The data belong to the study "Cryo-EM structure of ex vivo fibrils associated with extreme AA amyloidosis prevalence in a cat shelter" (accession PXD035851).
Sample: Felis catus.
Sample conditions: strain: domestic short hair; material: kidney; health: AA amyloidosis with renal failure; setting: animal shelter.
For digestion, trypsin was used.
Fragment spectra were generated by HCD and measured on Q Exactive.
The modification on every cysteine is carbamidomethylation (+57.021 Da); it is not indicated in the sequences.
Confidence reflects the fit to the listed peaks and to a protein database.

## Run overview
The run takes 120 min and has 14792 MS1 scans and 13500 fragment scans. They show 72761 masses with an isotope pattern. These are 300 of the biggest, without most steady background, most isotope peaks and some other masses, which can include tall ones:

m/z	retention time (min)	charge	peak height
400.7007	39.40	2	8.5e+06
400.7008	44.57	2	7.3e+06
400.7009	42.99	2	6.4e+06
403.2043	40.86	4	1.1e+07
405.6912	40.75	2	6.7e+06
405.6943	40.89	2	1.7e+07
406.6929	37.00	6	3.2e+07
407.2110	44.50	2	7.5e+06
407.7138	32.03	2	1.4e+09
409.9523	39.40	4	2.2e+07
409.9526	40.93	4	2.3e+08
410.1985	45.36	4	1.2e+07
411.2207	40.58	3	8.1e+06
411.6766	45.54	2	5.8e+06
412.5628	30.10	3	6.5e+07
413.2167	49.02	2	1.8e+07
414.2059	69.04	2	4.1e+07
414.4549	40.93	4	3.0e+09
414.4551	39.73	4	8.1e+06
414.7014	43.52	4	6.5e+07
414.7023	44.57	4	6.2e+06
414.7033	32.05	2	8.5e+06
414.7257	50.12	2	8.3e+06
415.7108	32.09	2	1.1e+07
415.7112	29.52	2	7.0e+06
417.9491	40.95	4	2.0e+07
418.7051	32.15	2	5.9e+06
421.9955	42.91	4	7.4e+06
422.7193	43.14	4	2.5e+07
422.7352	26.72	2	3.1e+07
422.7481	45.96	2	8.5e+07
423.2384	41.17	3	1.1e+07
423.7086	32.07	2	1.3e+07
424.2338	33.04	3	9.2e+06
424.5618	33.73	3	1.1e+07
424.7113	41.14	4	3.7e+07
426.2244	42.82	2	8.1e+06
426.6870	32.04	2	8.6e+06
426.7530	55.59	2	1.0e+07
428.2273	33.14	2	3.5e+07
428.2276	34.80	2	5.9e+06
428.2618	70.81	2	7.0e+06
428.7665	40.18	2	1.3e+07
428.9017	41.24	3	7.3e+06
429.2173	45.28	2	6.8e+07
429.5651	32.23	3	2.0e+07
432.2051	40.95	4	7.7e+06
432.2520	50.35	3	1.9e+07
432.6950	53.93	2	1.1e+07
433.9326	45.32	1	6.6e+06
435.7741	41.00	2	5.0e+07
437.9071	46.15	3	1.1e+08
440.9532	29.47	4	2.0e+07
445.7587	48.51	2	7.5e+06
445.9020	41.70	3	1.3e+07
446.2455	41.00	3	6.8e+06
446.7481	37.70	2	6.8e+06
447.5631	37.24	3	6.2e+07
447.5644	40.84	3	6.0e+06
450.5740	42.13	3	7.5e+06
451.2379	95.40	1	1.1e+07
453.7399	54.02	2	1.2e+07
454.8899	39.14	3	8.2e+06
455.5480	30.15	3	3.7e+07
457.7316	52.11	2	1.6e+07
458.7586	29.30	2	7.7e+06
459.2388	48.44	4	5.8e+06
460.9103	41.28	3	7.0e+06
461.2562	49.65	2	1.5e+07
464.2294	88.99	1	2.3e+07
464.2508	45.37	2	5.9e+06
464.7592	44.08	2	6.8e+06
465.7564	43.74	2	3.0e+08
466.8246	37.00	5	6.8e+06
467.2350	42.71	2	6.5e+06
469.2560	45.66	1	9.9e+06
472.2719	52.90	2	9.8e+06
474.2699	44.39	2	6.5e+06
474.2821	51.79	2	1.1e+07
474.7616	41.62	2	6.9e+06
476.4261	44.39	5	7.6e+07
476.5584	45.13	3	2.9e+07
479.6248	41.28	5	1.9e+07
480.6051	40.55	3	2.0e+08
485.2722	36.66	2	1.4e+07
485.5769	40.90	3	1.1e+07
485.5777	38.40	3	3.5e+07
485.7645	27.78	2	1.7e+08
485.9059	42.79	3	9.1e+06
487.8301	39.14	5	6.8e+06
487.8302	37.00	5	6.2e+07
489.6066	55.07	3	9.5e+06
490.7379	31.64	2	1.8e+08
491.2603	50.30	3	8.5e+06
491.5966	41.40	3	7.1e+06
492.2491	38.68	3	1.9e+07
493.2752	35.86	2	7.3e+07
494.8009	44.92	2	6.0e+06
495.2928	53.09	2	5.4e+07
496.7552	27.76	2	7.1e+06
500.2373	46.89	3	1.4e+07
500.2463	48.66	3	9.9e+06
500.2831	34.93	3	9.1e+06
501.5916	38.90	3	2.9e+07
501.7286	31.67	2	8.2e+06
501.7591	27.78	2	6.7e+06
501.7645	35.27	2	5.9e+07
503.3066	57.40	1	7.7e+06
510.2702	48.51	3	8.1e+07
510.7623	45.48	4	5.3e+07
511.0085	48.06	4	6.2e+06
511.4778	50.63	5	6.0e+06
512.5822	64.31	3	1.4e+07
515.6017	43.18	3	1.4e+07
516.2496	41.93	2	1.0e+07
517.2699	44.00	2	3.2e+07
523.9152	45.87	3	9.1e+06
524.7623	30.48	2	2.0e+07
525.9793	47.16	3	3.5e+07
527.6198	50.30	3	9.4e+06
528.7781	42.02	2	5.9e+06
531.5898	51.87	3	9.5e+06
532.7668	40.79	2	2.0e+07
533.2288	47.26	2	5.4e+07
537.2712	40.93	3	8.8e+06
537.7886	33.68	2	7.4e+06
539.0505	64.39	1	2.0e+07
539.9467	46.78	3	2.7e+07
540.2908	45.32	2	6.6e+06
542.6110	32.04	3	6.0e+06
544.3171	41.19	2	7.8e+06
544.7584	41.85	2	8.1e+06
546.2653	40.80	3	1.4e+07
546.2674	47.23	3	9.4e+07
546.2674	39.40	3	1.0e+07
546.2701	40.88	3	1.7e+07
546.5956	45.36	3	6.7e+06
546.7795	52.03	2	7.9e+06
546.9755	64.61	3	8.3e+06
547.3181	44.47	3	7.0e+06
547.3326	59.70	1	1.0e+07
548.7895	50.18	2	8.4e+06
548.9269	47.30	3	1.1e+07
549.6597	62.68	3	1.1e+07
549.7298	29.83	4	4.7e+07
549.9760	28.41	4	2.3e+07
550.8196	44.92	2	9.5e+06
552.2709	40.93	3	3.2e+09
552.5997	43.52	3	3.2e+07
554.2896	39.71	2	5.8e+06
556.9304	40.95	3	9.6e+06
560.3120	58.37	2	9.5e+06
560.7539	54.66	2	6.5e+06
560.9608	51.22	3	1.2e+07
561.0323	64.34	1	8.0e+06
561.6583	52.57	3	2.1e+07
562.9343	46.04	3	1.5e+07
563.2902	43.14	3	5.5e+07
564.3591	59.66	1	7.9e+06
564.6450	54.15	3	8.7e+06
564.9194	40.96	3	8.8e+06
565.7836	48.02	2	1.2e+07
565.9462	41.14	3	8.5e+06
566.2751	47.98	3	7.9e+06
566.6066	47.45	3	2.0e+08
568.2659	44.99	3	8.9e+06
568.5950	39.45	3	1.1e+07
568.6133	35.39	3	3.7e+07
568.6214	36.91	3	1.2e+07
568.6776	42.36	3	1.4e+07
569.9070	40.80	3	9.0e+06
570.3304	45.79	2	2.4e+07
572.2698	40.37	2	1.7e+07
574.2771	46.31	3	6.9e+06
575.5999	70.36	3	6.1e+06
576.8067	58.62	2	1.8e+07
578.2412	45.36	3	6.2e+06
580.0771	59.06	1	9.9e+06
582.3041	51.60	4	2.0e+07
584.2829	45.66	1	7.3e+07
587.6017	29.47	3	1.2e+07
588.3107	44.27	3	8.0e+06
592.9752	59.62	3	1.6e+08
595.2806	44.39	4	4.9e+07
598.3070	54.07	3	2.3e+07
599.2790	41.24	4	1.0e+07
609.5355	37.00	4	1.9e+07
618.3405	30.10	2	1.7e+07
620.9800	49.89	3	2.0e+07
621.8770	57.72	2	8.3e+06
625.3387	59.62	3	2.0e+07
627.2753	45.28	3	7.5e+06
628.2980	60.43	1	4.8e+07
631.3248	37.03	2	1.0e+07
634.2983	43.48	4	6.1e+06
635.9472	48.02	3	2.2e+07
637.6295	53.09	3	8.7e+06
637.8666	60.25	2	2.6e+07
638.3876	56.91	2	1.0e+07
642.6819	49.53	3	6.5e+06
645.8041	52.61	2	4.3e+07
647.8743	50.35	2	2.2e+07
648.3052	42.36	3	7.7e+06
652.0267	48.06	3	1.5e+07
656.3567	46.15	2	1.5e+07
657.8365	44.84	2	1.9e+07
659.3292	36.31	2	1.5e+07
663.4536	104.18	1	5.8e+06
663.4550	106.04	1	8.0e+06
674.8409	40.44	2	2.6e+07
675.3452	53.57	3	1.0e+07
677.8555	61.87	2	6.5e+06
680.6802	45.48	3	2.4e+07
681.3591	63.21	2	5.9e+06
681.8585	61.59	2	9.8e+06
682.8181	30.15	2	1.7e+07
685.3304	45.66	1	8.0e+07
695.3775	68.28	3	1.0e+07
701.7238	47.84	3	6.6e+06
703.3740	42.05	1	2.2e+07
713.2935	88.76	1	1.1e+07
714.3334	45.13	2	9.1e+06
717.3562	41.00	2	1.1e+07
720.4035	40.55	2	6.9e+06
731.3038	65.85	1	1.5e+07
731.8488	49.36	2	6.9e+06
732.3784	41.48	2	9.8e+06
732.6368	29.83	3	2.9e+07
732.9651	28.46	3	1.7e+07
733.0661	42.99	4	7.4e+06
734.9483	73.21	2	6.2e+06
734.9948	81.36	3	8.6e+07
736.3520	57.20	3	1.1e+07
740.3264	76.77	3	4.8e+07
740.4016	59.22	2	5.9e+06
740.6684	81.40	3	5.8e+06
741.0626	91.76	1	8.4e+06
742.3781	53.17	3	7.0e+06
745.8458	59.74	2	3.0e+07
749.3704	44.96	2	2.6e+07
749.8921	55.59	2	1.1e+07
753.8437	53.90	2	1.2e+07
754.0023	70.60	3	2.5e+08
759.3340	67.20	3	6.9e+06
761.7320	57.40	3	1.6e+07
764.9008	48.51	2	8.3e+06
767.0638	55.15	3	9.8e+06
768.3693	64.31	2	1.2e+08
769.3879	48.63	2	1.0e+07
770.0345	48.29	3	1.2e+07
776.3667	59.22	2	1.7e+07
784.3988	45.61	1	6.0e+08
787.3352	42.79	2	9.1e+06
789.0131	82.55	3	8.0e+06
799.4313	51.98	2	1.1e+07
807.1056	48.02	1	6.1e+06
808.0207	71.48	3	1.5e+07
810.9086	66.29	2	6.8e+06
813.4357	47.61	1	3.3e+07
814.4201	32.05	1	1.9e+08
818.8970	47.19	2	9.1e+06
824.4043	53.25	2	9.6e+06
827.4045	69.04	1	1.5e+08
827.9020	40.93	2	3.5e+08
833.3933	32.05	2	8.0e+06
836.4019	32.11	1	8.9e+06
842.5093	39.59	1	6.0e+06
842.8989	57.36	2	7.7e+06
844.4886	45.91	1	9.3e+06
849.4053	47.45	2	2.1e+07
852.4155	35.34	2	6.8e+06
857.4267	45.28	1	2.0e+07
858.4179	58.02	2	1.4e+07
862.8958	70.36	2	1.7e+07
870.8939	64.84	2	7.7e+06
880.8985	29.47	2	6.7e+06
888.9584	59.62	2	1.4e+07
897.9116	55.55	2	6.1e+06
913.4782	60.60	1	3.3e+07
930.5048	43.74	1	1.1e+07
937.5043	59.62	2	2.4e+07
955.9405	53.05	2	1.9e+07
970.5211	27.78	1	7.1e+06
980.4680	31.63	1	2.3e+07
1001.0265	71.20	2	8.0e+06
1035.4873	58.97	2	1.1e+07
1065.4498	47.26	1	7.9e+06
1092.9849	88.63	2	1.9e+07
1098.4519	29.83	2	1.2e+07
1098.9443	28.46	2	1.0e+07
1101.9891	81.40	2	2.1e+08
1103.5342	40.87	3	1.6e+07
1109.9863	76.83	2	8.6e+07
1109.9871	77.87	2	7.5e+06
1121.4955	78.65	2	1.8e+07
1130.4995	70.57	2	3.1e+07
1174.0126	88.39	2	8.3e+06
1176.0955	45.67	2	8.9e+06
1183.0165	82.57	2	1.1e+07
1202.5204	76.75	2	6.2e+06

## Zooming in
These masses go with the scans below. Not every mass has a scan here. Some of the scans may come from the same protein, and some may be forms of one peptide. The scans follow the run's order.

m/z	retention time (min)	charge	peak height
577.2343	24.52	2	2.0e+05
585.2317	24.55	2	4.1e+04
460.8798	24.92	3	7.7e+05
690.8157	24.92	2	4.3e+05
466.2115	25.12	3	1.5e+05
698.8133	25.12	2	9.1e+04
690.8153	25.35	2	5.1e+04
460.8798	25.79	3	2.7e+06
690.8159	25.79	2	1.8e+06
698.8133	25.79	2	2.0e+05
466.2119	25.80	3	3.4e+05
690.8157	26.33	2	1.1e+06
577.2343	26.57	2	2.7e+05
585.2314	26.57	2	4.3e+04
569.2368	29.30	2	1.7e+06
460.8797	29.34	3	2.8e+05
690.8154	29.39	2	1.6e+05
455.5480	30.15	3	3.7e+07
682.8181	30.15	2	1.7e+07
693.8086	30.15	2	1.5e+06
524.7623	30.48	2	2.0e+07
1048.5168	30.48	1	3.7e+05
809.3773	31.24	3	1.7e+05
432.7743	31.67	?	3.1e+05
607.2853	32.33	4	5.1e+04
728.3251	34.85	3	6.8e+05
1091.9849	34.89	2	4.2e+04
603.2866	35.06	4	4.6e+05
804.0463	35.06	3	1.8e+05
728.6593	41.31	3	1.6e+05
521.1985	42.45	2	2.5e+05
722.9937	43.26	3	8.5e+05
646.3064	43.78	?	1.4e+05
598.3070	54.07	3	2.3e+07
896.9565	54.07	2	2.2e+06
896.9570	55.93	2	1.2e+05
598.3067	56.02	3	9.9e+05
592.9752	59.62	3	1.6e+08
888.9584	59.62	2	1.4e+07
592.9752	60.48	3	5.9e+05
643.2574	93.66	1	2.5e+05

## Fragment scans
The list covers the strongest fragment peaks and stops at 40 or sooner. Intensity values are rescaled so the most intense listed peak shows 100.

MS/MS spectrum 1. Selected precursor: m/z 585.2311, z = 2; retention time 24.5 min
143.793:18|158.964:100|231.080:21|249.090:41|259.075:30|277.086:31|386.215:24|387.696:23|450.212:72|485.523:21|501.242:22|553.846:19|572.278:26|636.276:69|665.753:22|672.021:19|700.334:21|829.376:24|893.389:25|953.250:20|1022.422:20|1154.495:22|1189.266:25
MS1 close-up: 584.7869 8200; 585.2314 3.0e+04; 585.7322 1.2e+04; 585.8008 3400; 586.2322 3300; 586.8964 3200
Interpretation: M[Oxidation]EEQADQM[Oxidation]R (confidence 95%)
Protein: Apolipoprotein E (NOP53, A0ABI7Y791)
Ions assigned:
249.090,a_2
259.075,b_2-18
277.086,b_2
386.215,y_3-64
450.212,y_3
501.242,y_4-64
572.278,y_5-64
636.276,y_5
700.334,y_6-64
829.376,y_7-64
893.389,y_7
1022.422,y_8

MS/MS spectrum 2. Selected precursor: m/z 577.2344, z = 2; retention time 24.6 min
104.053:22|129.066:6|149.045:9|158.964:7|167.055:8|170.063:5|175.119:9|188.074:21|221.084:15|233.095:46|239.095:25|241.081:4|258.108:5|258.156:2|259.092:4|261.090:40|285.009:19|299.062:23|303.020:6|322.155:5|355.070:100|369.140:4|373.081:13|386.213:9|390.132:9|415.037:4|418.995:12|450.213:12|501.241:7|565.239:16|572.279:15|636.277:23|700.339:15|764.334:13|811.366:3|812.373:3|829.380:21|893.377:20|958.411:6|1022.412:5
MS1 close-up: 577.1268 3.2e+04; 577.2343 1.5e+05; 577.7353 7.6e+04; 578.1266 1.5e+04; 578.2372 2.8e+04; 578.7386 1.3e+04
Relative to scan 1, the neutral mass is about 15.99 Da lighter. Shared peaks include scan 1's y_3, y_5, y_7 and y_8. Moved by the same mass: scan 1's b_2 to 261.090.
Interpretation: MEEQADQM[Oxidation]R (confidence 99%)
Protein: Apolipoprotein E (NOP53, A0ABI7Y791)
Ions assigned:
104.053,imm(M)
175.119,y_1
233.095,a_2
258.156,y_2-64
261.090,b_2
322.155,y_2
386.213,y_3-64
390.132,b_3
450.213,y_3
501.241,y_4-64
565.239,y_4
572.279,y_5-64
636.277,y_5
700.339,y_6-64
764.334,y_6
829.380,y_7-64
893.377,y_7
1022.412,y_8

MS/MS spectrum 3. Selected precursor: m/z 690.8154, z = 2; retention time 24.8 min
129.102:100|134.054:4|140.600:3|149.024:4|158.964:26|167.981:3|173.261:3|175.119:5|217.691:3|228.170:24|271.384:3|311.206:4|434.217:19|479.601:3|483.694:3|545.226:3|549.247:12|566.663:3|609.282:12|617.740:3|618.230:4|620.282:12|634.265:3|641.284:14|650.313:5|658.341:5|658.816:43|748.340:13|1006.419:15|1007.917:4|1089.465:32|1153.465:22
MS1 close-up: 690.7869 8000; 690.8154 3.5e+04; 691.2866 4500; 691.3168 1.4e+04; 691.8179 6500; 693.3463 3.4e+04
Interpretation: VKM[Oxidation]EEQADQMR (confidence 99%)
Protein: Apolipoprotein E (NOP53, A0ABI7Y791)
Ions assigned:
175.119,y_1
228.170,b_2
311.206,b_3-64
434.217,y_3
549.247,y_4
609.282,y_10-64(2+)
620.282,y_5
641.284,y_10(2+)
658.816,precursor-64(2+)
748.340,y_6
1006.419,y_8
1089.465,y_9-64
1153.465,y_9

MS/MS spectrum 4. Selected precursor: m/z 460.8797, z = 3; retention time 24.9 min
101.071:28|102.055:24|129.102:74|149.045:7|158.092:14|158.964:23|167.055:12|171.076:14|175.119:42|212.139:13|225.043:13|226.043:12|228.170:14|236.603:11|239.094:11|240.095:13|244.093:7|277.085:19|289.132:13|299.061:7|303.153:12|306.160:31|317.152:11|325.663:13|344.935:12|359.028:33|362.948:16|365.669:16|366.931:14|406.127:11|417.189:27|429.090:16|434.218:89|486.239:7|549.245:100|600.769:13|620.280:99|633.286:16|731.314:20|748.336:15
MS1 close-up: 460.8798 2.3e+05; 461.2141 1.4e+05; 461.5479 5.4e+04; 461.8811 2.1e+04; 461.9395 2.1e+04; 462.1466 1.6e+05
Same neutral mass as scan 3, at another charge and at about the same time. Shared peaks include scan 3's b_2, y_1, y_3, y_4, y_5 and y_6.
Interpretation: VKM[Oxidation]EEQADQMR (confidence 98%)
Protein: Apolipoprotein E (NOP53, A0ABI7Y791)
Ions assigned:
101.071,imm(Q)
102.055,imm(E)
158.092,y_1-17
175.119,y_1
228.170,b_2
244.093,internal-DQ
277.085,internal-M[Oxidation]E
289.132,y_2-17
306.160,y_2
317.152,b_5(2+)
365.669,y_6-18(2+)
406.127,internal-M[Oxidation]EE
417.189,y_3-17
434.218,y_3
486.239,b_4-18
549.245,y_4
620.280,y_5
633.286,b_5
731.314,y_6-17
748.336,y_6

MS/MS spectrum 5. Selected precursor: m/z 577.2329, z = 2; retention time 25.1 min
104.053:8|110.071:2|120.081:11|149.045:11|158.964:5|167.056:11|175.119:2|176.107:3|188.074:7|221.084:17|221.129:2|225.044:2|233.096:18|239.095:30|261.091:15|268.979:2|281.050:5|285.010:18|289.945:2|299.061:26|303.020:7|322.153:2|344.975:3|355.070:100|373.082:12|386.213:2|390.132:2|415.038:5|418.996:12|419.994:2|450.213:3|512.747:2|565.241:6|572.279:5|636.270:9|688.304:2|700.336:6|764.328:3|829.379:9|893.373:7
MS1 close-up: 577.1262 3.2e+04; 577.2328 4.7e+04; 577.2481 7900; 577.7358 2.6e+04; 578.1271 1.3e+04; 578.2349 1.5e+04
Same precursor as scan 2. The peaks in common include that scan's b_3, y_1, y_2, y_3, y_4, y_5, y_6 and y_7.
Interpretation: MEEQADQM[Oxidation]R (confidence 99%)
Protein: Apolipoprotein E (NOP53, A0ABI7Y791)
Ions assigned:
104.053,imm(M)
175.119,y_1
233.096,a_2
261.091,b_2
322.153,y_2
386.213,y_3-64
390.132,b_3
450.213,y_3
565.241,y_4
572.279,y_5-64
636.270,y_5
700.336,y_6-64
764.328,y_6
829.379,y_7-64
893.373,y_7

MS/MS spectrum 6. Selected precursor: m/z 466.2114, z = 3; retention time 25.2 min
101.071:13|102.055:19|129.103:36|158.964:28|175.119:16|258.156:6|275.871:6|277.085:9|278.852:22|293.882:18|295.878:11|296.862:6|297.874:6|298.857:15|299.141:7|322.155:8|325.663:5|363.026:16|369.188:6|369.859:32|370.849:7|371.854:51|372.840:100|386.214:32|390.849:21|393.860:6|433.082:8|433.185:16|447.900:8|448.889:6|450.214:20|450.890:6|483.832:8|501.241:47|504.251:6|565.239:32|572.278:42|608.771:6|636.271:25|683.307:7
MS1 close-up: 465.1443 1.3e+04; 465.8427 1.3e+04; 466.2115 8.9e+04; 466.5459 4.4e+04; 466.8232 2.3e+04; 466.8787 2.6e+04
Against scan 4, the neutral mass is about 16.00 Da heavier. The peaks in common include that scan's y_1. Moved by the same mass: that scan's y_2 to 322.155, y_3 to 450.214, y_4 to 565.239, y_5 to 636.271.
Interpretation: VKM[Oxidation]EEQADQM[Oxidation]R (confidence 99%)
Protein: Apolipoprotein E (NOP53, A0ABI7Y791)
Ions assigned:
101.071,imm(Q)
102.055,imm(E)
175.119,y_1
258.156,y_2-64
322.155,y_2
386.214,y_3-64
433.185,y_3-17
450.214,y_3
501.241,y_4-64
504.251,b_4
565.239,y_4
572.278,y_5-64
636.271,y_5

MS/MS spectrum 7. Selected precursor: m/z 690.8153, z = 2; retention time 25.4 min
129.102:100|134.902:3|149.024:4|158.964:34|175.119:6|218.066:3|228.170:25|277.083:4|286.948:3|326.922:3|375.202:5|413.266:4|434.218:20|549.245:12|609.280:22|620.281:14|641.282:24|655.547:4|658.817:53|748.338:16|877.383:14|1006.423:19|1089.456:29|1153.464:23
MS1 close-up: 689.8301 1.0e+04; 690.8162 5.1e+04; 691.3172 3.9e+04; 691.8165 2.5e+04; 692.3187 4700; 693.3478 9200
The same precursor as scan 3. Recurring here: scan 3's y_1, y_3, y_4, y_5, y_6, y_8, y_9 and y_10(2+).
Interpretation: VKM[Oxidation]EEQADQMR (confidence 99%)
Protein: Apolipoprotein E (NOP53, A0ABI7Y791)
Ions assigned:
175.119,y_1
228.170,b_2
277.083,internal-M[Oxidation]E
375.202,b_3
434.218,y_3
549.245,y_4
609.280,y_10-64(2+)
620.281,y_5
641.282,y_10(2+)
658.817,precursor-64(2+)
748.338,y_6
877.383,y_7
1006.423,y_8
1089.456,y_9-64
1153.464,y_9

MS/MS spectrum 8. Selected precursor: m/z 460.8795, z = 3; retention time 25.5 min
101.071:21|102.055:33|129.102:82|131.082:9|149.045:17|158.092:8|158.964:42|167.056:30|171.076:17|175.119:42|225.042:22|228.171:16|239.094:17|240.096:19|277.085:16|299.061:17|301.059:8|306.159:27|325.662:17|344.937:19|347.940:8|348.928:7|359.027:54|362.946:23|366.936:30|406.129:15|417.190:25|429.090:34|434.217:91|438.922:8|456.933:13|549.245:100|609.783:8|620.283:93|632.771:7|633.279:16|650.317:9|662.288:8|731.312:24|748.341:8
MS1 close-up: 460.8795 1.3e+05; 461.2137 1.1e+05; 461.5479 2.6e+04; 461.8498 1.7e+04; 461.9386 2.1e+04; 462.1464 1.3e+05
The same neutral mass as scan 3, at another charge. Shared peaks include that scan's b_2, y_1, y_3, y_4, y_5 and y_6.
Interpretation: VKM[Oxidation]EEQADQMR (confidence 98%)
Protein: Apolipoprotein E (NOP53, A0ABI7Y791)
Ions assigned:
101.071,imm(Q)
102.055,imm(E)
158.092,y_1-17
175.119,y_1
228.171,b_2
277.085,internal-M[Oxidation]E
306.159,y_2
406.129,internal-M[Oxidation]EE
417.190,y_3-17
434.217,y_3
549.245,y_4
620.283,y_5
632.771,y_10-17(2+)
731.312,y_6-17
748.341,y_6

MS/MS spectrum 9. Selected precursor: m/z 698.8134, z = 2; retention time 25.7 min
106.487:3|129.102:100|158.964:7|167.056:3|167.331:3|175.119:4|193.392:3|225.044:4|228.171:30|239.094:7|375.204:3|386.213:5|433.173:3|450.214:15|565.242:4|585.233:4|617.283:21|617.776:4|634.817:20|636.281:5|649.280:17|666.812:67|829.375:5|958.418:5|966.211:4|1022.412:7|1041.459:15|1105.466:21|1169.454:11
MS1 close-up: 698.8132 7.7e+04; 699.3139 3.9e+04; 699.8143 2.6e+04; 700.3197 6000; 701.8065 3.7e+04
The same neutral mass as scan 6, in a different charge state and at about the same time. The peaks in common include scan 6's y_1, y_3, y_4 and y_5.
Interpretation: VKM[Oxidation]EEQADQM[Oxidation]R (confidence 99%)
Protein: Apolipoprotein E (NOP53, A0ABI7Y791)
Ions assigned:
175.119,y_1
228.171,b_2
375.204,b_3
386.213,y_3-64
450.214,y_3
565.242,y_4
585.233,y_9(2+)
617.283,y_10-64(2+)
636.281,y_5
649.280,y_10(2+)
666.812,precursor-64(2+)
829.375,y_7-64
958.418,y_8-64
1022.412,y_8
1105.466,y_9-64
1169.454,y_9

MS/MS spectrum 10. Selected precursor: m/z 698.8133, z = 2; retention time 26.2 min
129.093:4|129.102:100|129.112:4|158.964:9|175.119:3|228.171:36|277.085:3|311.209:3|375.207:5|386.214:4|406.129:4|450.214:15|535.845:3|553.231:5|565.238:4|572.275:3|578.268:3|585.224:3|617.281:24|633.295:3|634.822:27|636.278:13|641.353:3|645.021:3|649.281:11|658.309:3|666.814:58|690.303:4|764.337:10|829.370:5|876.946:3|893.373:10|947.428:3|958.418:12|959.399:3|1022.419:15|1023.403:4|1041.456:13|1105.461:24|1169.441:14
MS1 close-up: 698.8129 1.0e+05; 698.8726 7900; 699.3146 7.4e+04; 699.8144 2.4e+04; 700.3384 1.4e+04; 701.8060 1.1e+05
The same precursor as scan 9. Recurring here: that scan's y_1, y_3, y_4, y_5, y_8, y_9, y_9(2+) and y_10(2+).
Interpretation: VKM[Oxidation]EEQADQM[Oxidation]R (confidence 99%)
Protein: Apolipoprotein E (NOP53, A0ABI7Y791)
Ions assigned:
175.119,y_1
228.171,b_2
311.209,b_3-64
375.207,b_3
386.214,y_3-64
406.129,internal-M[Oxidation]EE
450.214,y_3
553.231,y_9-64(2+)
565.238,y_4
572.275,y_5-64
585.224,y_9(2+)
617.281,y_10-64(2+)
633.295,b_5
636.278,y_5
649.281,y_10(2+)
666.814,precursor-64(2+)
690.303,precursor-17(2+)
764.337,y_6
893.373,y_7
947.428,b_8
958.418,y_8-64
1022.419,y_8
1105.461,y_9-64
1169.441,y_9

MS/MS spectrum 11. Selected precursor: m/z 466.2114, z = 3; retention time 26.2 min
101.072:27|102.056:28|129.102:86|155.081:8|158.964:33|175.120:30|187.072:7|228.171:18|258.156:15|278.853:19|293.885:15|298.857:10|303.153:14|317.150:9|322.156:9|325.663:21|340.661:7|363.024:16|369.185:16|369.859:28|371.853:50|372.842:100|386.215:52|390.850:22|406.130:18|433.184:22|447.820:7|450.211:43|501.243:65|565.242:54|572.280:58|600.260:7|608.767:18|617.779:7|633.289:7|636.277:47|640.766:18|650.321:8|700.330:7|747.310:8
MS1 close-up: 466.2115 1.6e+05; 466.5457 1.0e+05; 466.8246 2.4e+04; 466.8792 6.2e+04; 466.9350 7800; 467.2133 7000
The same precursor as scan 6. The peaks in common include that scan's y_1, y_2, y_3, y_4 and y_5.
Interpretation: VKM[Oxidation]EEQADQM[Oxidation]R (confidence 99%)
Protein: Apolipoprotein E (NOP53, A0ABI7Y791)
Ions assigned:
101.072,imm(Q)
102.056,imm(E)
175.120,y_1
228.171,b_2
258.156,y_2-64
317.150,b_5(2+)
322.156,y_2
386.215,y_3-64
406.130,internal-M[Oxidation]EE
433.184,y_3-17
450.211,y_3
501.243,y_4-64
565.242,y_4
572.280,y_5-64
633.289,b_5
636.277,y_5
640.766,y_10-17(2+)
747.310,y_6-17

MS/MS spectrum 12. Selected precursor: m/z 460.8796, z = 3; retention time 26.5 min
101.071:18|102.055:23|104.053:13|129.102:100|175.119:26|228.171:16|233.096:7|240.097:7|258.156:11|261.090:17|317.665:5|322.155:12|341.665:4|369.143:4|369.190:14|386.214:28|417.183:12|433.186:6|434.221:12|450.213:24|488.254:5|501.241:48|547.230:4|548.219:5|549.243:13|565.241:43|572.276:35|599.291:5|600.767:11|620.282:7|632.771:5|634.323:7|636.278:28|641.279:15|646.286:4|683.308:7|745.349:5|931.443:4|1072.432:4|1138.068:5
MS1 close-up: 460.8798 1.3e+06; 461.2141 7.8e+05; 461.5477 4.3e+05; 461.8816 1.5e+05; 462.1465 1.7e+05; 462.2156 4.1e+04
Same neutral mass as scan 3, in a different charge state, but 2 min later. A modification may sit on another residue here, which would move the fragments between the two sites. Recurring here: scan 3's b_2, y_1 and y_10(2+).
Interpretation: VKMEEQADQM[Oxidation]R (confidence 99%)
Protein: Apolipoprotein E (NOP53, A0ABI7Y791)
Ions assigned:
101.071,imm(Q)
102.055,imm(E)
104.053,imm(M)
175.119,y_1
228.171,b_2
258.156,y_2-64
322.155,y_2
386.214,y_3-64
433.186,y_3-17
450.213,y_3
488.254,b_4
501.241,y_4-64
547.230,y_4-18
548.219,y_4-17
565.241,y_4
572.276,y_5-64
599.291,b_5-18
632.771,y_10-17(2+)
636.278,y_5
641.279,y_10(2+)
745.349,b_6

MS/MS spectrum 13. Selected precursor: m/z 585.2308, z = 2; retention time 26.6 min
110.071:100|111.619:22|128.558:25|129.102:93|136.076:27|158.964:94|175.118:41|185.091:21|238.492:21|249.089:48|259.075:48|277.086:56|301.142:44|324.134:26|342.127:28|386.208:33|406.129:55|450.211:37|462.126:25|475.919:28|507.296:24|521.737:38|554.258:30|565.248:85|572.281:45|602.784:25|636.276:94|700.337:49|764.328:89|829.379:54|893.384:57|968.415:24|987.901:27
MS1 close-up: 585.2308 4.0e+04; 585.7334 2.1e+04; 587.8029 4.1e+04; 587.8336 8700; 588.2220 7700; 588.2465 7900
Same precursor as scan 1, but 2 min later. Shared peaks include scan 1's b_2, y_3, y_5 and y_7.
Interpretation: M[Oxidation]EEQADQM[Oxidation]R (confidence 99%)
Protein: Apolipoprotein E (NOP53, A0ABI7Y791)
Ions assigned:
175.118,y_1
249.089,a_2
259.075,b_2-18
277.086,b_2
342.127,b_3-64
406.129,b_3
450.211,y_3
565.248,y_4
572.281,y_5-64
636.276,y_5
700.337,y_6-64
764.328,y_6
829.379,y_7-64
893.384,y_7

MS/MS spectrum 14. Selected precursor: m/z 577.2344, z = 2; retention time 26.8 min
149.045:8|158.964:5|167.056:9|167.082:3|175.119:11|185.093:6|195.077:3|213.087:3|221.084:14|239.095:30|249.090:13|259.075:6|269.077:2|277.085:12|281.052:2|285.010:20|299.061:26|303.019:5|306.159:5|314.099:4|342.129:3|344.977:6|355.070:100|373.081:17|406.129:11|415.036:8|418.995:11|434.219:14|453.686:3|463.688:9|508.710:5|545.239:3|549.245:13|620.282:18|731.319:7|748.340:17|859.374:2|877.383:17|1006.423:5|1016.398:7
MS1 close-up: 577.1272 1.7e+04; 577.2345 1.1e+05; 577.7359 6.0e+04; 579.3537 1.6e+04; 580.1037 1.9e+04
Against scan 13, the neutral mass is about 15.99 Da lighter. The peaks in common include scan 13's b_2, b_3 and y_1. Shifted by that mass: that scan's y_3 to 434.219, y_4 to 549.245, y_5 to 620.282, y_6 to 748.340, y_7 to 877.383.
Interpretation: M[Oxidation]EEQADQMR (confidence 99%)
Protein: Apolipoprotein E (NOP53, A0ABI7Y791)
Ions assigned:
175.119,y_1
213.087,b_2-64
249.090,a_2
259.075,b_2-18
277.085,b_2
306.159,y_2
342.129,b_3-64
406.129,b_3
434.219,y_3
545.239,precursor-64(2+)
549.245,y_4
620.282,y_5
731.319,y_6-17
748.340,y_6
859.374,y_7-18
877.383,y_7
1006.423,y_8

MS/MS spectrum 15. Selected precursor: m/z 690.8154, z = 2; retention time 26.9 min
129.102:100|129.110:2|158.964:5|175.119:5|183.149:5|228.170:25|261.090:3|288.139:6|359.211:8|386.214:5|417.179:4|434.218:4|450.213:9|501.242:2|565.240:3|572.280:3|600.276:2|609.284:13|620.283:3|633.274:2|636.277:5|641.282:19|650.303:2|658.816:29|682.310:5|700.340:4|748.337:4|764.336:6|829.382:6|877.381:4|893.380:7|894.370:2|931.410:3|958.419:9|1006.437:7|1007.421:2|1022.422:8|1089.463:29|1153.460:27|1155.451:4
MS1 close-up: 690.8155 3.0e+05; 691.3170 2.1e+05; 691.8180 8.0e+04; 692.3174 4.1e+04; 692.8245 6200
Same precursor as scan 3, but 2 min later. A modification may sit on another residue here, which would move the fragments between the two sites. Shared peaks include scan 3's b_2, y_1, y_9 and y_10(2+).
Interpretation: VKMEEQADQM[Oxidation]R (confidence 99%)
Protein: Apolipoprotein E (NOP53, A0ABI7Y791)
Ions assigned:
175.119,y_1
228.170,b_2
359.211,b_3
386.214,y_3-64
450.213,y_3
501.242,y_4-64
565.240,y_4
572.280,y_5-64
600.276,b_5-17
609.284,y_10-64(2+)
636.277,y_5
641.282,y_10(2+)
658.816,precursor-64(2+)
700.340,y_6-64
764.336,y_6
829.382,y_7-64
893.380,y_7
958.419,y_8-64
1022.422,y_8
1089.463,y_9-64
1153.460,y_9

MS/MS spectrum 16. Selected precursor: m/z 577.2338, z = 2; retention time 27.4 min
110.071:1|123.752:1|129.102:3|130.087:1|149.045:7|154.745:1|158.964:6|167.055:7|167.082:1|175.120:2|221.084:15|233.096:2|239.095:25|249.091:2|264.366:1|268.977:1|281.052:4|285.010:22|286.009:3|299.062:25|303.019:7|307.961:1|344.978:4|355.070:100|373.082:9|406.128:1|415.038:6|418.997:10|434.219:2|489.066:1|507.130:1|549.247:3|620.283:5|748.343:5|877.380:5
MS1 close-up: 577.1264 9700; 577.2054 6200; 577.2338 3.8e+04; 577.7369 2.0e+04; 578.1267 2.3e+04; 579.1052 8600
The same precursor as scan 14. The peaks in common include that scan's b_3, y_1, y_3, y_4, y_5, y_6 and y_7.
Interpretation: M[Oxidation]EEQADQMR (confidence 90%)
Protein: Apolipoprotein E (NOP53, A0ABI7Y791)
Ions assigned:
175.120,y_1
249.091,a_2
406.128,b_3
434.219,y_3
549.247,y_4
620.283,y_5
748.343,y_6
877.380,y_7

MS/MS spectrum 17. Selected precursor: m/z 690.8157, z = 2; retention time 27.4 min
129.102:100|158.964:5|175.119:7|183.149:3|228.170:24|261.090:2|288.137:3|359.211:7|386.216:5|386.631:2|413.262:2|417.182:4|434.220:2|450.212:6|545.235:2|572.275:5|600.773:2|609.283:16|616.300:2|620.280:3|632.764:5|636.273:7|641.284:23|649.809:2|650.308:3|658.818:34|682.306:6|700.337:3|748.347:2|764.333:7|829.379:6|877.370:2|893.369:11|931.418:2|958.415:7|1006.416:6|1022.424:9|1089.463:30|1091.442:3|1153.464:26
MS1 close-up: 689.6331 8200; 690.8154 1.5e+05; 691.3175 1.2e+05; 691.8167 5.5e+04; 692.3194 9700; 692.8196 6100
The same neutral mass as scan 12, at another charge. The peaks in common include that scan's b_2, y_1, y_3, y_5 and y_10(2+).
Interpretation: VKMEEQADQM[Oxidation]R (confidence 99%)
Protein: Apolipoprotein E (NOP53, A0ABI7Y791)
Ions assigned:
175.119,y_1
228.170,b_2
359.211,b_3
386.216,y_3-64
450.212,y_3
572.275,y_5-64
609.283,y_10-64(2+)
632.764,y_10-17(2+)
636.273,y_5
641.284,y_10(2+)
658.818,precursor-64(2+)
682.306,precursor-17(2+)
700.337,y_6-64
764.333,y_6
829.379,y_7-64
893.369,y_7
931.418,b_8
1022.424,y_8
1089.463,y_9-64
1153.464,y_9

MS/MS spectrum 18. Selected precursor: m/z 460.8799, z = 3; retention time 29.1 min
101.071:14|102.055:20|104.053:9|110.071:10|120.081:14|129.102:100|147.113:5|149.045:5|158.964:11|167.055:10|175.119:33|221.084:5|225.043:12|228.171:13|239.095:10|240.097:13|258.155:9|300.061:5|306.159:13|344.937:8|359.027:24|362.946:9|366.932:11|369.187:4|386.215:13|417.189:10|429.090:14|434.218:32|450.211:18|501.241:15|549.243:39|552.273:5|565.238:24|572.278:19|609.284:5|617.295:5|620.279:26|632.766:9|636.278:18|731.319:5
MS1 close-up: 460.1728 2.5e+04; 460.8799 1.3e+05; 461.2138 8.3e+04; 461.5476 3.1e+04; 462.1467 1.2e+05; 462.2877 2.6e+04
The same precursor as scan 4, but 4 min later. Shared peaks include that scan's b_2, y_1, y_2, y_3, y_4 and y_5.
Interpretation: VKM[Oxidation]EEQADQMR (confidence 90%) or VKMEEQADQM[Oxidation]R (confidence 10%)
Protein: Apolipoprotein E (NOP53, A0ABI7Y791)
Ions assigned (first sequence):
101.071,imm(Q)
102.055,imm(E)
104.053,imm(M)
175.119,y_1
228.171,b_2
306.159,y_2
417.189,y_3-17
434.218,y_3
549.243,y_4
620.279,y_5
632.766,y_10-17(2+)
731.319,y_6-17

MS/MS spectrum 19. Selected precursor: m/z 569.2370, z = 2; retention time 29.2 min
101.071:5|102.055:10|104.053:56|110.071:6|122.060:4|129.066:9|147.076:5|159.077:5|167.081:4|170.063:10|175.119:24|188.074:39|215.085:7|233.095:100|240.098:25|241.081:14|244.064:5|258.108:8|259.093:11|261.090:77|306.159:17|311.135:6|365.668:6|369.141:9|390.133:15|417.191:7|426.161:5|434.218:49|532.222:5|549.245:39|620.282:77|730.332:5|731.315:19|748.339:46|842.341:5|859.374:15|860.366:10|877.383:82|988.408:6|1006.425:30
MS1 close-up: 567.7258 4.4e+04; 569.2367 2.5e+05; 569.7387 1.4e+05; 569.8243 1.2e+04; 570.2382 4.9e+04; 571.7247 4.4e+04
Relative to scan 5, the neutral mass is about 15.99 Da lighter. Shared peaks include scan 5's b_2, b_3 and y_1. Shifted by that mass: scan 5's y_2 to 306.159, y_3 to 434.218, y_4 to 549.245, y_5 to 620.282, y_6 to 748.339.
Interpretation: MEEQADQMR (confidence 99%)
Protein: Apolipoprotein E (NOP53, A0ABI7Y791)
Ions assigned:
101.071,imm(Q)
102.055,imm(E)
104.053,imm(M)
175.119,y_1
233.095,a_2
240.098,internal-EQ-18
241.081,internal-EE-18
258.108,internal-EQ
259.093,internal-EE
261.090,b_2
306.159,y_2
365.668,y_6-18(2+)
390.133,b_3
417.191,y_3-17
434.218,y_3
532.222,y_4-17
549.245,y_4
620.282,y_5
730.332,y_6-18
731.315,y_6-17
748.339,y_6
859.374,y_7-18
877.383,y_7
988.408,y_8-18
1006.425,y_8

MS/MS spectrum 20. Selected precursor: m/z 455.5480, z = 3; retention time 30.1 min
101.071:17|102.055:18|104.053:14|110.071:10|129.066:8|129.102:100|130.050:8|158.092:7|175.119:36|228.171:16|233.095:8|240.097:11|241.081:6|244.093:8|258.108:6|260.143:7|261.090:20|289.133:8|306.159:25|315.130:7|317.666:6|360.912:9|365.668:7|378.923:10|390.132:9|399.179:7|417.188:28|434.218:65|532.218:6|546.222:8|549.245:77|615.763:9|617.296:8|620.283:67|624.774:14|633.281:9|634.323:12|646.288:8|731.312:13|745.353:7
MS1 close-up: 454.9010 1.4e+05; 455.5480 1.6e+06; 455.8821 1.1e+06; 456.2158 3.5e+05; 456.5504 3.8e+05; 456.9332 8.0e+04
Compared with scan 7, this peptide measures about 15.99 Da lighter. The peaks in common include that scan's b_2, y_1, y_3, y_4 and y_5. Shifted by that mass, divided by the ion's charge: that scan's y_10(2+) to 633.281.
Interpretation: VKMEEQADQMR (confidence 99%)
Protein: Apolipoprotein E (NOP53, A0ABI7Y791)
Ions assigned:
101.071,imm(Q)
102.055,imm(E)
104.053,imm(M)
158.092,y_1-17
175.119,y_1
228.171,b_2
233.095,internal-ME-28
240.097,internal-EQ-18
244.093,internal-DQ
258.108,internal-EQ
260.143,internal-KM
261.090,internal-ME
289.133,y_2-17
306.159,y_2
315.130,internal-QAD
365.668,y_6-18(2+)
390.132,internal-MEE
417.188,y_3-17
434.218,y_3
532.218,y_4-17
549.245,y_4
617.296,b_5
620.283,y_5
624.774,y_10-17(2+)
633.281,y_10(2+)
731.312,y_6-17
745.353,b_6

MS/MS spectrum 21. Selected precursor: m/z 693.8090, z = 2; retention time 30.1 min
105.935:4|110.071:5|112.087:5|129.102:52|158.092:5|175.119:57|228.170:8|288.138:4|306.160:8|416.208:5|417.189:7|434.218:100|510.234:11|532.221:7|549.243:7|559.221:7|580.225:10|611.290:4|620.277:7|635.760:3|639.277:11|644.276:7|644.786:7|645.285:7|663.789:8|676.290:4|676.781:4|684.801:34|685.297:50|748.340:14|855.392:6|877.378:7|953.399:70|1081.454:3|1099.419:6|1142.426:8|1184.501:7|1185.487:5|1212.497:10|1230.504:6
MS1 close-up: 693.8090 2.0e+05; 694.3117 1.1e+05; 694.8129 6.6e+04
Against scan 20, this peptide measures about 21.98 Da heavier. Recurring here: scan 20's b_2, y_1, y_2, y_3, y_4 and y_5. Moved by the same mass, divided by the ion's charge: scan 20's b_5 to 639.277, y_10(2+) to 644.276.
Interpretation: VKMEEQADQMR with a sodium ion in place of a proton (+21.982 Da) (unlocalised) (confidence 90%)
Protein: Apolipoprotein E (NOP53, A0ABI7Y791)
Ions assigned:
112.087,imm(R-17)
158.092,y_1-17
175.119,y_1
228.170,b_2
306.160,y_2
416.208,y_3-18
417.189,y_3-17
434.218,y_3
510.234,b_4
532.221,y_4-17
549.243,y_4
580.225,y_9(2+)
620.277,y_5
635.760,y_10-17(2+)
639.277,b_5
644.276,y_10(2+)
684.801,precursor-18(2+)
685.297,precursor-17(2+)
748.340,y_6
877.378,y_7
953.399,b_8
1081.454,b_9
1142.426,y_9-17
1184.501,a_10
1212.497,b_10

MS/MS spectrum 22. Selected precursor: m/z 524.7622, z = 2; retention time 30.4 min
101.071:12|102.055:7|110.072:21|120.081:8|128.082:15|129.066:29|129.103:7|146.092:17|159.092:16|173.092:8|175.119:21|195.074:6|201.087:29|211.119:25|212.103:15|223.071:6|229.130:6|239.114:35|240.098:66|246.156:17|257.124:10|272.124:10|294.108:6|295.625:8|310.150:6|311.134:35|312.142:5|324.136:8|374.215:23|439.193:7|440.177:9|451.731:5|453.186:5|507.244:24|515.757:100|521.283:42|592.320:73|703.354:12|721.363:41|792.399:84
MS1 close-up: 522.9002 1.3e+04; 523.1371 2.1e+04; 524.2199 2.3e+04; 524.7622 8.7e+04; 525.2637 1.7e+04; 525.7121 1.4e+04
Interpretation: QQAEAFQAR (confidence 99%)
Protein: Apolipoprotein E (NOP53, A0ABI7Y791)
Ions assigned:
101.071,a_1
102.055,imm(E)
120.081,imm(F)
173.092,internal-AE-28
175.119,y_1
201.087,internal-AE
229.130,a_2
239.114,b_2-18
240.098,b_2-17
246.156,y_2
257.124,b_2
272.124,internal-AEA
310.150,b_3-18
311.134,b_3-17
374.215,y_3
439.193,b_4-18
440.177,b_4-17
451.731,y_8-18(2+)
515.757,precursor-18(2+)
521.283,y_4
592.320,y_5
703.354,y_6-18
721.363,y_6
792.399,y_7

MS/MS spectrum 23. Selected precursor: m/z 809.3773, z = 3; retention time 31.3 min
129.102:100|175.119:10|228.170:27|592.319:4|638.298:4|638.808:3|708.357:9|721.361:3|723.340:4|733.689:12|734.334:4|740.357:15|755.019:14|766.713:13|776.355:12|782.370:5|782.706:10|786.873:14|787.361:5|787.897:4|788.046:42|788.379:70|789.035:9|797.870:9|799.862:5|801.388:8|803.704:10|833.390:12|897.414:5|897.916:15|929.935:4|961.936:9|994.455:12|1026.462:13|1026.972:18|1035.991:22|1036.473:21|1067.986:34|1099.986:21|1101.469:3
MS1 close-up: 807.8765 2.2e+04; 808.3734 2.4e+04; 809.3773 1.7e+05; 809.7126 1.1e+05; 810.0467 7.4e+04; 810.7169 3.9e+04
Relative to scan 9, the neutral mass is about 1029.50 Da heavier. Shared peaks include that scan's b_2 and y_1. Shifted by that mass, divided by the ion's charge: scan 9's y_9(2+) to 1099.986 (y_18(2+) here).
Interpretation: VKM[Oxidation]EEQADQM[Oxidation]RQQAEAFQAR (confidence 99%)
Protein: Apolipoprotein E (NOP53, A0ABI7Y791)
Ions assigned:
175.119,y_1
228.170,b_2
592.319,y_5
708.357,y_12-64(2+)
721.361,y_6
740.357,y_12(2+)
776.355,y_19(3+)
788.046,precursor-64(3+)
788.379,precursor-64(3+) 13C
797.870,y_13(2+)
801.388,y_14-64(2+)
803.704,precursor-17(3+)
833.390,y_14(2+)
897.414,y_15(2+)
929.935,y_16-64(2+)
961.936,y_16(2+)
1026.462,y_17(2+)
1026.972,y_17(2+) 13C
1067.986,y_18-64(2+)
1099.986,y_18(2+)

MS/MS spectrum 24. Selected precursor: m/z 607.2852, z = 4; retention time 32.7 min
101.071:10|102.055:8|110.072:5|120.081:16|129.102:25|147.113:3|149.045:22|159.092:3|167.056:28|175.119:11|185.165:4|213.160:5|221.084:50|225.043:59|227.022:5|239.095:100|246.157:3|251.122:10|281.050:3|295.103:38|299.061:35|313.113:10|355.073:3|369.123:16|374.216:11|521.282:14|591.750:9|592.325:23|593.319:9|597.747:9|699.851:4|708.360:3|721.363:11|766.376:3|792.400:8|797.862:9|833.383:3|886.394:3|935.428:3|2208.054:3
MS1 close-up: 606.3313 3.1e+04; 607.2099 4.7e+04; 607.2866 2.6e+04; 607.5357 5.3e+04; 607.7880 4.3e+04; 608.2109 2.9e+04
The same neutral mass as scan 23, in a different charge state. Recurring here: scan 23's y_1, y_5, y_6, y_13(2+) and y_14(2+).
Interpretation: VKM[Oxidation]EEQADQM[Oxidation]RQQAEAFQAR (confidence 90%)
Protein: Apolipoprotein E (NOP53, A0ABI7Y791)
Ions assigned:
101.071,imm(Q)
102.055,imm(E)
120.081,imm(F)
175.119,y_1
246.157,y_2
374.216,y_3
521.282,y_4
592.325,y_5
721.363,y_6
792.400,y_7
797.862,y_13(2+)
833.383,y_14(2+)

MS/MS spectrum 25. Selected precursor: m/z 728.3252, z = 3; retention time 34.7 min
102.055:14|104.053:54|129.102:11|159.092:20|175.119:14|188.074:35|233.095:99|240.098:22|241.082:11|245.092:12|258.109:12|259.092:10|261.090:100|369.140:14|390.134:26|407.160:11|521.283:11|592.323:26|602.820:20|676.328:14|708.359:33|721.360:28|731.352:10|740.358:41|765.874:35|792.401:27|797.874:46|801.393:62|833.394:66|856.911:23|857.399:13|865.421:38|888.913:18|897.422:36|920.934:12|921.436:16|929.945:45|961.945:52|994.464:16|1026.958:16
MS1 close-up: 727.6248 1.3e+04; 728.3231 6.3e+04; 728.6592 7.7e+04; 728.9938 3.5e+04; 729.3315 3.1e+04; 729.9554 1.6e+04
Against scan 23, this peptide measures about 243.16 Da lighter. Shared peaks include that scan's y_1, y_5, y_6, y_12(2+), y_13(2+), y_14(2+), y_15(2+) and y_16(2+).
Interpretation: MEEQADQM[Oxidation]RQQAEAFQAR (confidence 99%)
Protein: Apolipoprotein E (NOP53, A0ABI7Y791)
Ions assigned:
102.055,imm(E)
104.053,imm(M)
175.119,y_1
233.095,a_2
240.098,internal-EQ-18
241.082,internal-EE-18
258.109,internal-EQ
259.092,internal-EE
261.090,b_2
390.134,b_3
521.283,y_4
592.323,y_5
602.820,y_10(2+)
676.328,y_11(2+)
708.359,y_12-64(2+)
721.360,y_6
731.352,y_12-18(2+)
740.358,y_12(2+)
765.874,y_13-64(2+)
792.401,y_7
797.874,y_13(2+)
801.393,y_14-64(2+)
833.394,y_14(2+)
865.421,y_15-64(2+)
888.913,y_15-17(2+)
897.422,y_15(2+)
929.945,y_16-64(2+)
961.945,y_16(2+)

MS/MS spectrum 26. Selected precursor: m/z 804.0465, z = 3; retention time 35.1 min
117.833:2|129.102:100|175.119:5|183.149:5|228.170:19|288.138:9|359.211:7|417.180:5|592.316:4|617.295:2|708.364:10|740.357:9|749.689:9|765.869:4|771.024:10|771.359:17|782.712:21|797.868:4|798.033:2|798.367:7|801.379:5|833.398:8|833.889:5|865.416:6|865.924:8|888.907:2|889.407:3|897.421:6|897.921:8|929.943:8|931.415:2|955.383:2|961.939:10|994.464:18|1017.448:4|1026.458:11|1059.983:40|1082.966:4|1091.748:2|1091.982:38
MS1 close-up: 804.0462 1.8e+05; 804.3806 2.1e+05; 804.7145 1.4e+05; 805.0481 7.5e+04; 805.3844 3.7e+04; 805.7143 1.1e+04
Against scan 23, this peptide measures about 15.99 Da lighter. Recurring here: scan 23's y_1, y_5, y_12(2+), y_13(2+), y_14(2+), y_15(2+), y_16(2+) and y_17(2+). Moved by the same mass, divided by the ion's charge: scan 23's y_18(2+) to 1091.982, y_19(3+) to 771.024.
Interpretation: VKMEEQADQM[Oxidation]RQQAEAFQAR (confidence 90%)
Protein: Apolipoprotein E (NOP53, A0ABI7Y791)
Ions assigned:
175.119,y_1
228.170,b_2
359.211,b_3
592.316,y_5
617.295,b_5
708.364,y_12-64(2+)
740.357,y_12(2+)
765.869,y_13-64(2+)
771.024,y_19(3+)
771.359,y_19(3+) 13C
782.712,precursor-64(3+)
797.868,y_13(2+)
798.033,precursor-18(3+)
798.367,precursor-17(3+)
833.398,y_14(2+)
865.416,y_15-64(2+)
865.924,y_15-64(2+) 13C
888.907,y_15-17(2+)
889.407,y_15-17(2+) 13C
897.421,y_15(2+)
897.921,y_15(2+) 13C
929.943,y_16-64(2+)
931.415,b_8
961.939,y_16(2+)
994.464,y_17-64(2+)
1017.448,y_17-18(2+)
1026.458,y_17(2+)
1059.983,y_18-64(2+)
1082.966,y_18-18(2+)
1091.982,y_18(2+)

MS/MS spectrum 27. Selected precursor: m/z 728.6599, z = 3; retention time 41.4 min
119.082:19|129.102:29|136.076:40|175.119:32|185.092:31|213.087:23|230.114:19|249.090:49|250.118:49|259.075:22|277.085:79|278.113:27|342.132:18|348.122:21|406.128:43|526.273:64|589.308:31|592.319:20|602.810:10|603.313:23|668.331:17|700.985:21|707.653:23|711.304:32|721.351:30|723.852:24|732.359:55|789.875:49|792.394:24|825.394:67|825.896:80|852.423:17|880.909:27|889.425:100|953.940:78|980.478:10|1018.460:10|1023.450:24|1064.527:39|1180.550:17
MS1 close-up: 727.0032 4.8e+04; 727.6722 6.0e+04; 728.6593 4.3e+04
Interpretation: M[Oxidation]EEQADQMRQQAEAFQAR via the M+1 peak (confidence 99%)
Protein: Apolipoprotein E (NOP53, A0ABI7Y791)
Ions assigned:
175.119,y_1
213.087,b_2-64
249.090,a_2
259.075,b_2-18
277.085,b_2
406.128,b_3
592.319,y_5
602.810,y_10(2+)
603.313,y_10(2+) 13C
668.331,y_11(2+)
721.351,y_6
723.852,y_12-17(2+)
732.359,y_12(2+)
789.875,y_13(2+)
792.394,y_7
825.394,y_14(2+)
825.896,y_14(2+) 13C
880.909,y_15-17(2+)
889.425,y_15(2+)
953.940,y_16(2+)
1018.460,y_17(2+)

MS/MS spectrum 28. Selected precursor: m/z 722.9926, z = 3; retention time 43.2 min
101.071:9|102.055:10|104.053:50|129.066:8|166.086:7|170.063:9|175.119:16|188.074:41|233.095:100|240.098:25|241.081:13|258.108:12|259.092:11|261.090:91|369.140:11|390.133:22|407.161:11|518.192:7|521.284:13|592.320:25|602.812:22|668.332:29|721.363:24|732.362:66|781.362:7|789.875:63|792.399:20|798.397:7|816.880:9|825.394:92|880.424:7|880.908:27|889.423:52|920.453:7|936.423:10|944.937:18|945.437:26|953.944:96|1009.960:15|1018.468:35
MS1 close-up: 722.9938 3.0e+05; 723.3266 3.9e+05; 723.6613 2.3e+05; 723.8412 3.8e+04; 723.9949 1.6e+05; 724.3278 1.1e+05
Against scan 25, the neutral mass is about 16.00 Da lighter. Recurring here: that scan's b_2, b_3, y_1, y_4, y_5, y_6, y_7 and y_10(2+). Shifted by that mass, divided by the ion's charge: scan 25's y_11(2+) to 668.332, y_12(2+) to 732.362, y_13(2+) to 789.875, y_14(2+) to 825.394, y_15(2+) to 889.423.
Interpretation: MEEQADQMRQQAEAFQAR (confidence 99%)
Protein: Apolipoprotein E (NOP53, A0ABI7Y791)
Ions assigned:
101.071,imm(Q)
102.055,imm(E)
104.053,imm(M)
175.119,y_1
233.095,a_2
240.098,internal-EQ-18
241.081,internal-EE-18
258.108,internal-EQ
259.092,internal-EE
261.090,b_2
390.133,b_3
518.192,b_4
521.284,y_4
592.320,y_5
602.812,y_10(2+)
668.332,y_11(2+)
721.363,y_6
732.362,y_12(2+)
781.362,y_13-17(2+)
789.875,y_13(2+)
792.399,y_7
816.880,y_14-17(2+)
825.394,y_14(2+)
880.424,y_15-18(2+)
880.908,y_15-17(2+)
889.423,y_15(2+)
920.453,y_8
944.937,y_16-18(2+)
945.437,y_16-17(2+)
953.944,y_16(2+)
1009.960,y_17-17(2+)
1018.468,y_17(2+)

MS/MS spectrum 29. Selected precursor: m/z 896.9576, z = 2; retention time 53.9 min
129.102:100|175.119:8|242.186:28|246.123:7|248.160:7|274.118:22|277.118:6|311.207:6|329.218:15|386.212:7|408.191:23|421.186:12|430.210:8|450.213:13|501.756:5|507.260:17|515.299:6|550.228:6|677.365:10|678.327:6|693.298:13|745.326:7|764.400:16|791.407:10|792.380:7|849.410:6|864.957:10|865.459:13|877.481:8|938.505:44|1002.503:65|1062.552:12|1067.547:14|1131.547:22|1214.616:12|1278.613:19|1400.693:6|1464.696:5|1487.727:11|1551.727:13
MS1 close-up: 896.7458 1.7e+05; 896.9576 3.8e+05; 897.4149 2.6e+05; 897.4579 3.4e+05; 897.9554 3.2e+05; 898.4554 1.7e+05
Interpretation: LKSWFEPLVQDM[Oxidation]QR (confidence 99%)
Protein: Apolipoprotein E (NOP53, A0ABI7Y791)
Ions assigned:
175.119,y_1
242.186,b_2
311.207,b_3-18
329.218,b_3
386.212,y_3-64
421.186,internal-SWF
450.213,y_3
501.756,y_8(2+)
515.299,b_4
550.228,internal-SWFE
693.298,y_5
791.407,b_6
864.957,precursor-64(2+)
865.459,precursor-64(2+) 13C
938.505,y_8-64
1002.503,y_8
1067.547,y_9-64
1131.547,y_9
1214.616,y_10-64
1278.613,y_10
1400.693,y_11-64
1464.696,y_11
1487.727,y_12-64
1551.727,y_12

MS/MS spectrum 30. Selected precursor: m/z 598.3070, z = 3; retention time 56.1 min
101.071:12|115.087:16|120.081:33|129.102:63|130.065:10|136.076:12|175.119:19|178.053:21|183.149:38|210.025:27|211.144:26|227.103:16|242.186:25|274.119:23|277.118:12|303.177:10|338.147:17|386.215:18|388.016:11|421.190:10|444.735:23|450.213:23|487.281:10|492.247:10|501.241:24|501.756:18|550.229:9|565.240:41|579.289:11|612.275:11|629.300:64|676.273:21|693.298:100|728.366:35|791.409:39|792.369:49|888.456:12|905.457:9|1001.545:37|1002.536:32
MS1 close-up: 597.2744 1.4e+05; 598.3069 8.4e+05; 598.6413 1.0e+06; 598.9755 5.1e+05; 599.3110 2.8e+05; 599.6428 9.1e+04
The same neutral mass as scan 29, at another charge, but 2 min later. Shared peaks include scan 29's b_2, b_6, y_1, y_3, y_5 and y_8(2+).
Interpretation: LKSWFEPLVQDM[Oxidation]QR (confidence 99%)
Protein: Apolipoprotein E (NOP53, A0ABI7Y791)
Ions assigned:
101.071,imm(Q)
120.081,imm(F)
175.119,y_1
183.149,internal-PL-28
211.144,internal-PL
227.103,internal-EP
242.186,b_2
274.119,y_4-18(2+)
277.118,internal-FE
303.177,y_2
338.147,y_5-18(2+)
386.215,y_3-64
421.190,internal-SWF
444.735,b_7(2+)
450.213,y_3
501.241,y_4-64
501.756,y_8(2+)
550.229,internal-SWFE
565.240,y_4
629.300,y_5-64
676.273,y_5-17
693.298,y_5
728.366,y_6-64
791.409,b_6
792.369,y_6
888.456,b_7
905.457,y_7
1001.545,b_8

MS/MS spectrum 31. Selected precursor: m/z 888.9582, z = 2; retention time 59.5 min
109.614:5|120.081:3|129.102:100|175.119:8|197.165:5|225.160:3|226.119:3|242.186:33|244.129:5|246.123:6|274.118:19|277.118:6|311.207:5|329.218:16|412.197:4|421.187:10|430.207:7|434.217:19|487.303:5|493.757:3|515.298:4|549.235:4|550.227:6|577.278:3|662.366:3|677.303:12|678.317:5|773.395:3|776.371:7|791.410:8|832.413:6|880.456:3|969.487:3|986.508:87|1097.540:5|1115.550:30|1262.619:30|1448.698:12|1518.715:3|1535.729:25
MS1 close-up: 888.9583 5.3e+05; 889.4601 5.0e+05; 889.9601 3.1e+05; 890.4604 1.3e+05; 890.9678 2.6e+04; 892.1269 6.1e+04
Relative to scan 30, the neutral mass is about 16.00 Da lighter. Shared peaks include that scan's b_2, b_6 and y_1. Shifted by that mass, divided by the ion's charge: that scan's y_3 to 434.217, y_5 to 677.303, y_6 to 776.371, y_8(2+) to 493.757.
Interpretation: LKSWFEPLVQDMQR (confidence 99%)
Protein: Apolipoprotein E (NOP53, A0ABI7Y791)
Ions assigned:
120.081,imm(F)
175.119,y_1
225.160,b_2-17
242.186,b_2
246.123,internal-SW-28
274.118,internal-SW
277.118,internal-FE
311.207,b_3-18
329.218,b_3
421.187,internal-SWF
434.217,y_3
487.303,a_4
493.757,y_8(2+)
515.298,b_4
550.227,internal-SWFE
662.366,b_5
677.303,y_5
773.395,b_6-18
776.371,y_6
791.410,b_6
832.413,y_13(2+)
969.487,y_8-17
986.508,y_8
1097.540,y_9-18
1115.550,y_9
1262.619,y_10
1448.698,y_11
1518.715,y_12-17
1535.729,y_12

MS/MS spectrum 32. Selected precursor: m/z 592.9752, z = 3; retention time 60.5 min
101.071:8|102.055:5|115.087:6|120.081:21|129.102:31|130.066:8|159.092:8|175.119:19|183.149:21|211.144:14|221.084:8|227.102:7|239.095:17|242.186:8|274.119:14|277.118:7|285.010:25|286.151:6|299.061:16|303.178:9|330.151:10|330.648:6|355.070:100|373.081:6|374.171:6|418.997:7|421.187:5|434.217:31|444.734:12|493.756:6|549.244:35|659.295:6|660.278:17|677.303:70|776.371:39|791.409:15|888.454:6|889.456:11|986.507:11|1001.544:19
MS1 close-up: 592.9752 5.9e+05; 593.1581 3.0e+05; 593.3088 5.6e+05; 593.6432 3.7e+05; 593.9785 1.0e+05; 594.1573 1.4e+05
The same neutral mass as scan 31, in a different charge state. Shared peaks include scan 31's b_2, b_6, y_1, y_3, y_5, y_6, y_8 and y_8(2+).
Interpretation: LKSWFEPLVQDMQR (confidence 99%)
Protein: Apolipoprotein E (NOP53, A0ABI7Y791)
Ions assigned:
101.071,imm(Q)
102.055,imm(E)
120.081,imm(F)
159.092,imm(W)
175.119,y_1
183.149,internal-PL-28
211.144,internal-PL
227.102,internal-EP
242.186,b_2
274.119,internal-SW
277.118,internal-FE
286.151,y_2-17
303.178,y_2
330.151,y_5-18(2+)
374.171,internal-FEP
421.187,internal-SWF
434.217,y_3
444.734,b_7(2+)
493.756,y_8(2+)
549.244,y_4
659.295,y_5-18
660.278,y_5-17
677.303,y_5
776.371,y_6
791.409,b_6
888.454,b_7
889.456,y_7
986.507,y_8
1001.544,b_8

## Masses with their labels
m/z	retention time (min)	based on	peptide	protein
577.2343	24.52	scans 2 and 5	MEEQADQM[Oxidation]R	NOP53
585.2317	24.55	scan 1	M[Oxidation]EEQADQM[Oxidation]R	NOP53
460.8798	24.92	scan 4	VKM[Oxidation]EEQADQMR	NOP53
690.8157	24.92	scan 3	VKM[Oxidation]EEQADQMR	NOP53
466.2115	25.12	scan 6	VKM[Oxidation]EEQADQM[Oxidation]R	NOP53
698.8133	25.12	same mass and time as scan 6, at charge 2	VKM[Oxidation]EEQADQM[Oxidation]R	NOP53
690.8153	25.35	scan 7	VKM[Oxidation]EEQADQMR	NOP53
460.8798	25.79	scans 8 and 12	VKMEEQADQM[Oxidation]R	NOP53
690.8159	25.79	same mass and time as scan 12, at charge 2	VKMEEQADQM[Oxidation]R	NOP53
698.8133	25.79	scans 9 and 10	VKM[Oxidation]EEQADQM[Oxidation]R	NOP53
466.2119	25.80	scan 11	VKM[Oxidation]EEQADQM[Oxidation]R	NOP53
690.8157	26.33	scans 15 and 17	VKMEEQADQM[Oxidation]R	NOP53
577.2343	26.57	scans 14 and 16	M[Oxidation]EEQADQMR	NOP53
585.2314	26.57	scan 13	M[Oxidation]EEQADQM[Oxidation]R	NOP53
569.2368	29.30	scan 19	MEEQADQMR	NOP53
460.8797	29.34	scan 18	VKM[Oxidation]EEQADQMR (site uncertain)	NOP53
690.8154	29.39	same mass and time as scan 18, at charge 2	VKM[Oxidation]EEQADQMR (site uncertain)	NOP53
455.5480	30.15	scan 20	VKMEEQADQMR	NOP53
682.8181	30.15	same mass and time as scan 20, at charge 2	VKMEEQADQMR	NOP53
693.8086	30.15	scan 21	VKMEEQADQMR plus a sodium ion in place of a proton (+21.982 Da), site not determined	NOP53
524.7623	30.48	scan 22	QQAEAFQAR	NOP53
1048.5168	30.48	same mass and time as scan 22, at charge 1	QQAEAFQAR	NOP53
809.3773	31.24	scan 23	VKM[Oxidation]EEQADQM[Oxidation]RQQAEAFQAR	NOP53
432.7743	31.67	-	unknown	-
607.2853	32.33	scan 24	VKM[Oxidation]EEQADQM[Oxidation]RQQAEAFQAR	NOP53
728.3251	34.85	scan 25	MEEQADQM[Oxidation]RQQAEAFQAR	NOP53
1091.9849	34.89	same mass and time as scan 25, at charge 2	MEEQADQM[Oxidation]RQQAEAFQAR	NOP53
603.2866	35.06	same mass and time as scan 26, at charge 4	VKMEEQADQM[Oxidation]RQQAEAFQAR	NOP53
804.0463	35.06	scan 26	VKMEEQADQM[Oxidation]RQQAEAFQAR	NOP53
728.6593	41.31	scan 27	M[Oxidation]EEQADQMRQQAEAFQAR via the M+1 peak	NOP53
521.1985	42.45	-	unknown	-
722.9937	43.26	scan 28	MEEQADQMRQQAEAFQAR	NOP53
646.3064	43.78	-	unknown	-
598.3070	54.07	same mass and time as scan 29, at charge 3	LKSWFEPLVQDM[Oxidation]QR	NOP53
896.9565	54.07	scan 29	LKSWFEPLVQDM[Oxidation]QR	NOP53
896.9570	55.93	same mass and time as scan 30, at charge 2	LKSWFEPLVQDM[Oxidation]QR	NOP53
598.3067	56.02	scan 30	LKSWFEPLVQDM[Oxidation]QR	NOP53
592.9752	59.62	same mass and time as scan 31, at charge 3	LKSWFEPLVQDMQR	NOP53
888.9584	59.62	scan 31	LKSWFEPLVQDMQR	NOP53
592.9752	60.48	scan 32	LKSWFEPLVQDMQR	NOP53
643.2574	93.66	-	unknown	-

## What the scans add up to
- Scans 1, 2, 3, 4, 5, 6, 7, 8, 9, 10, 11, 12, 13, 14, 15, 16, 17, 18, 19, 20, 21, 22, 23, 24, 25, 26, 27, 28, 29, 30, 31 and 32: 6 peptides of Apolipoprotein E (NOP53, A0ABI7Y791). These scans cover residues 235-268 of its 293 residues.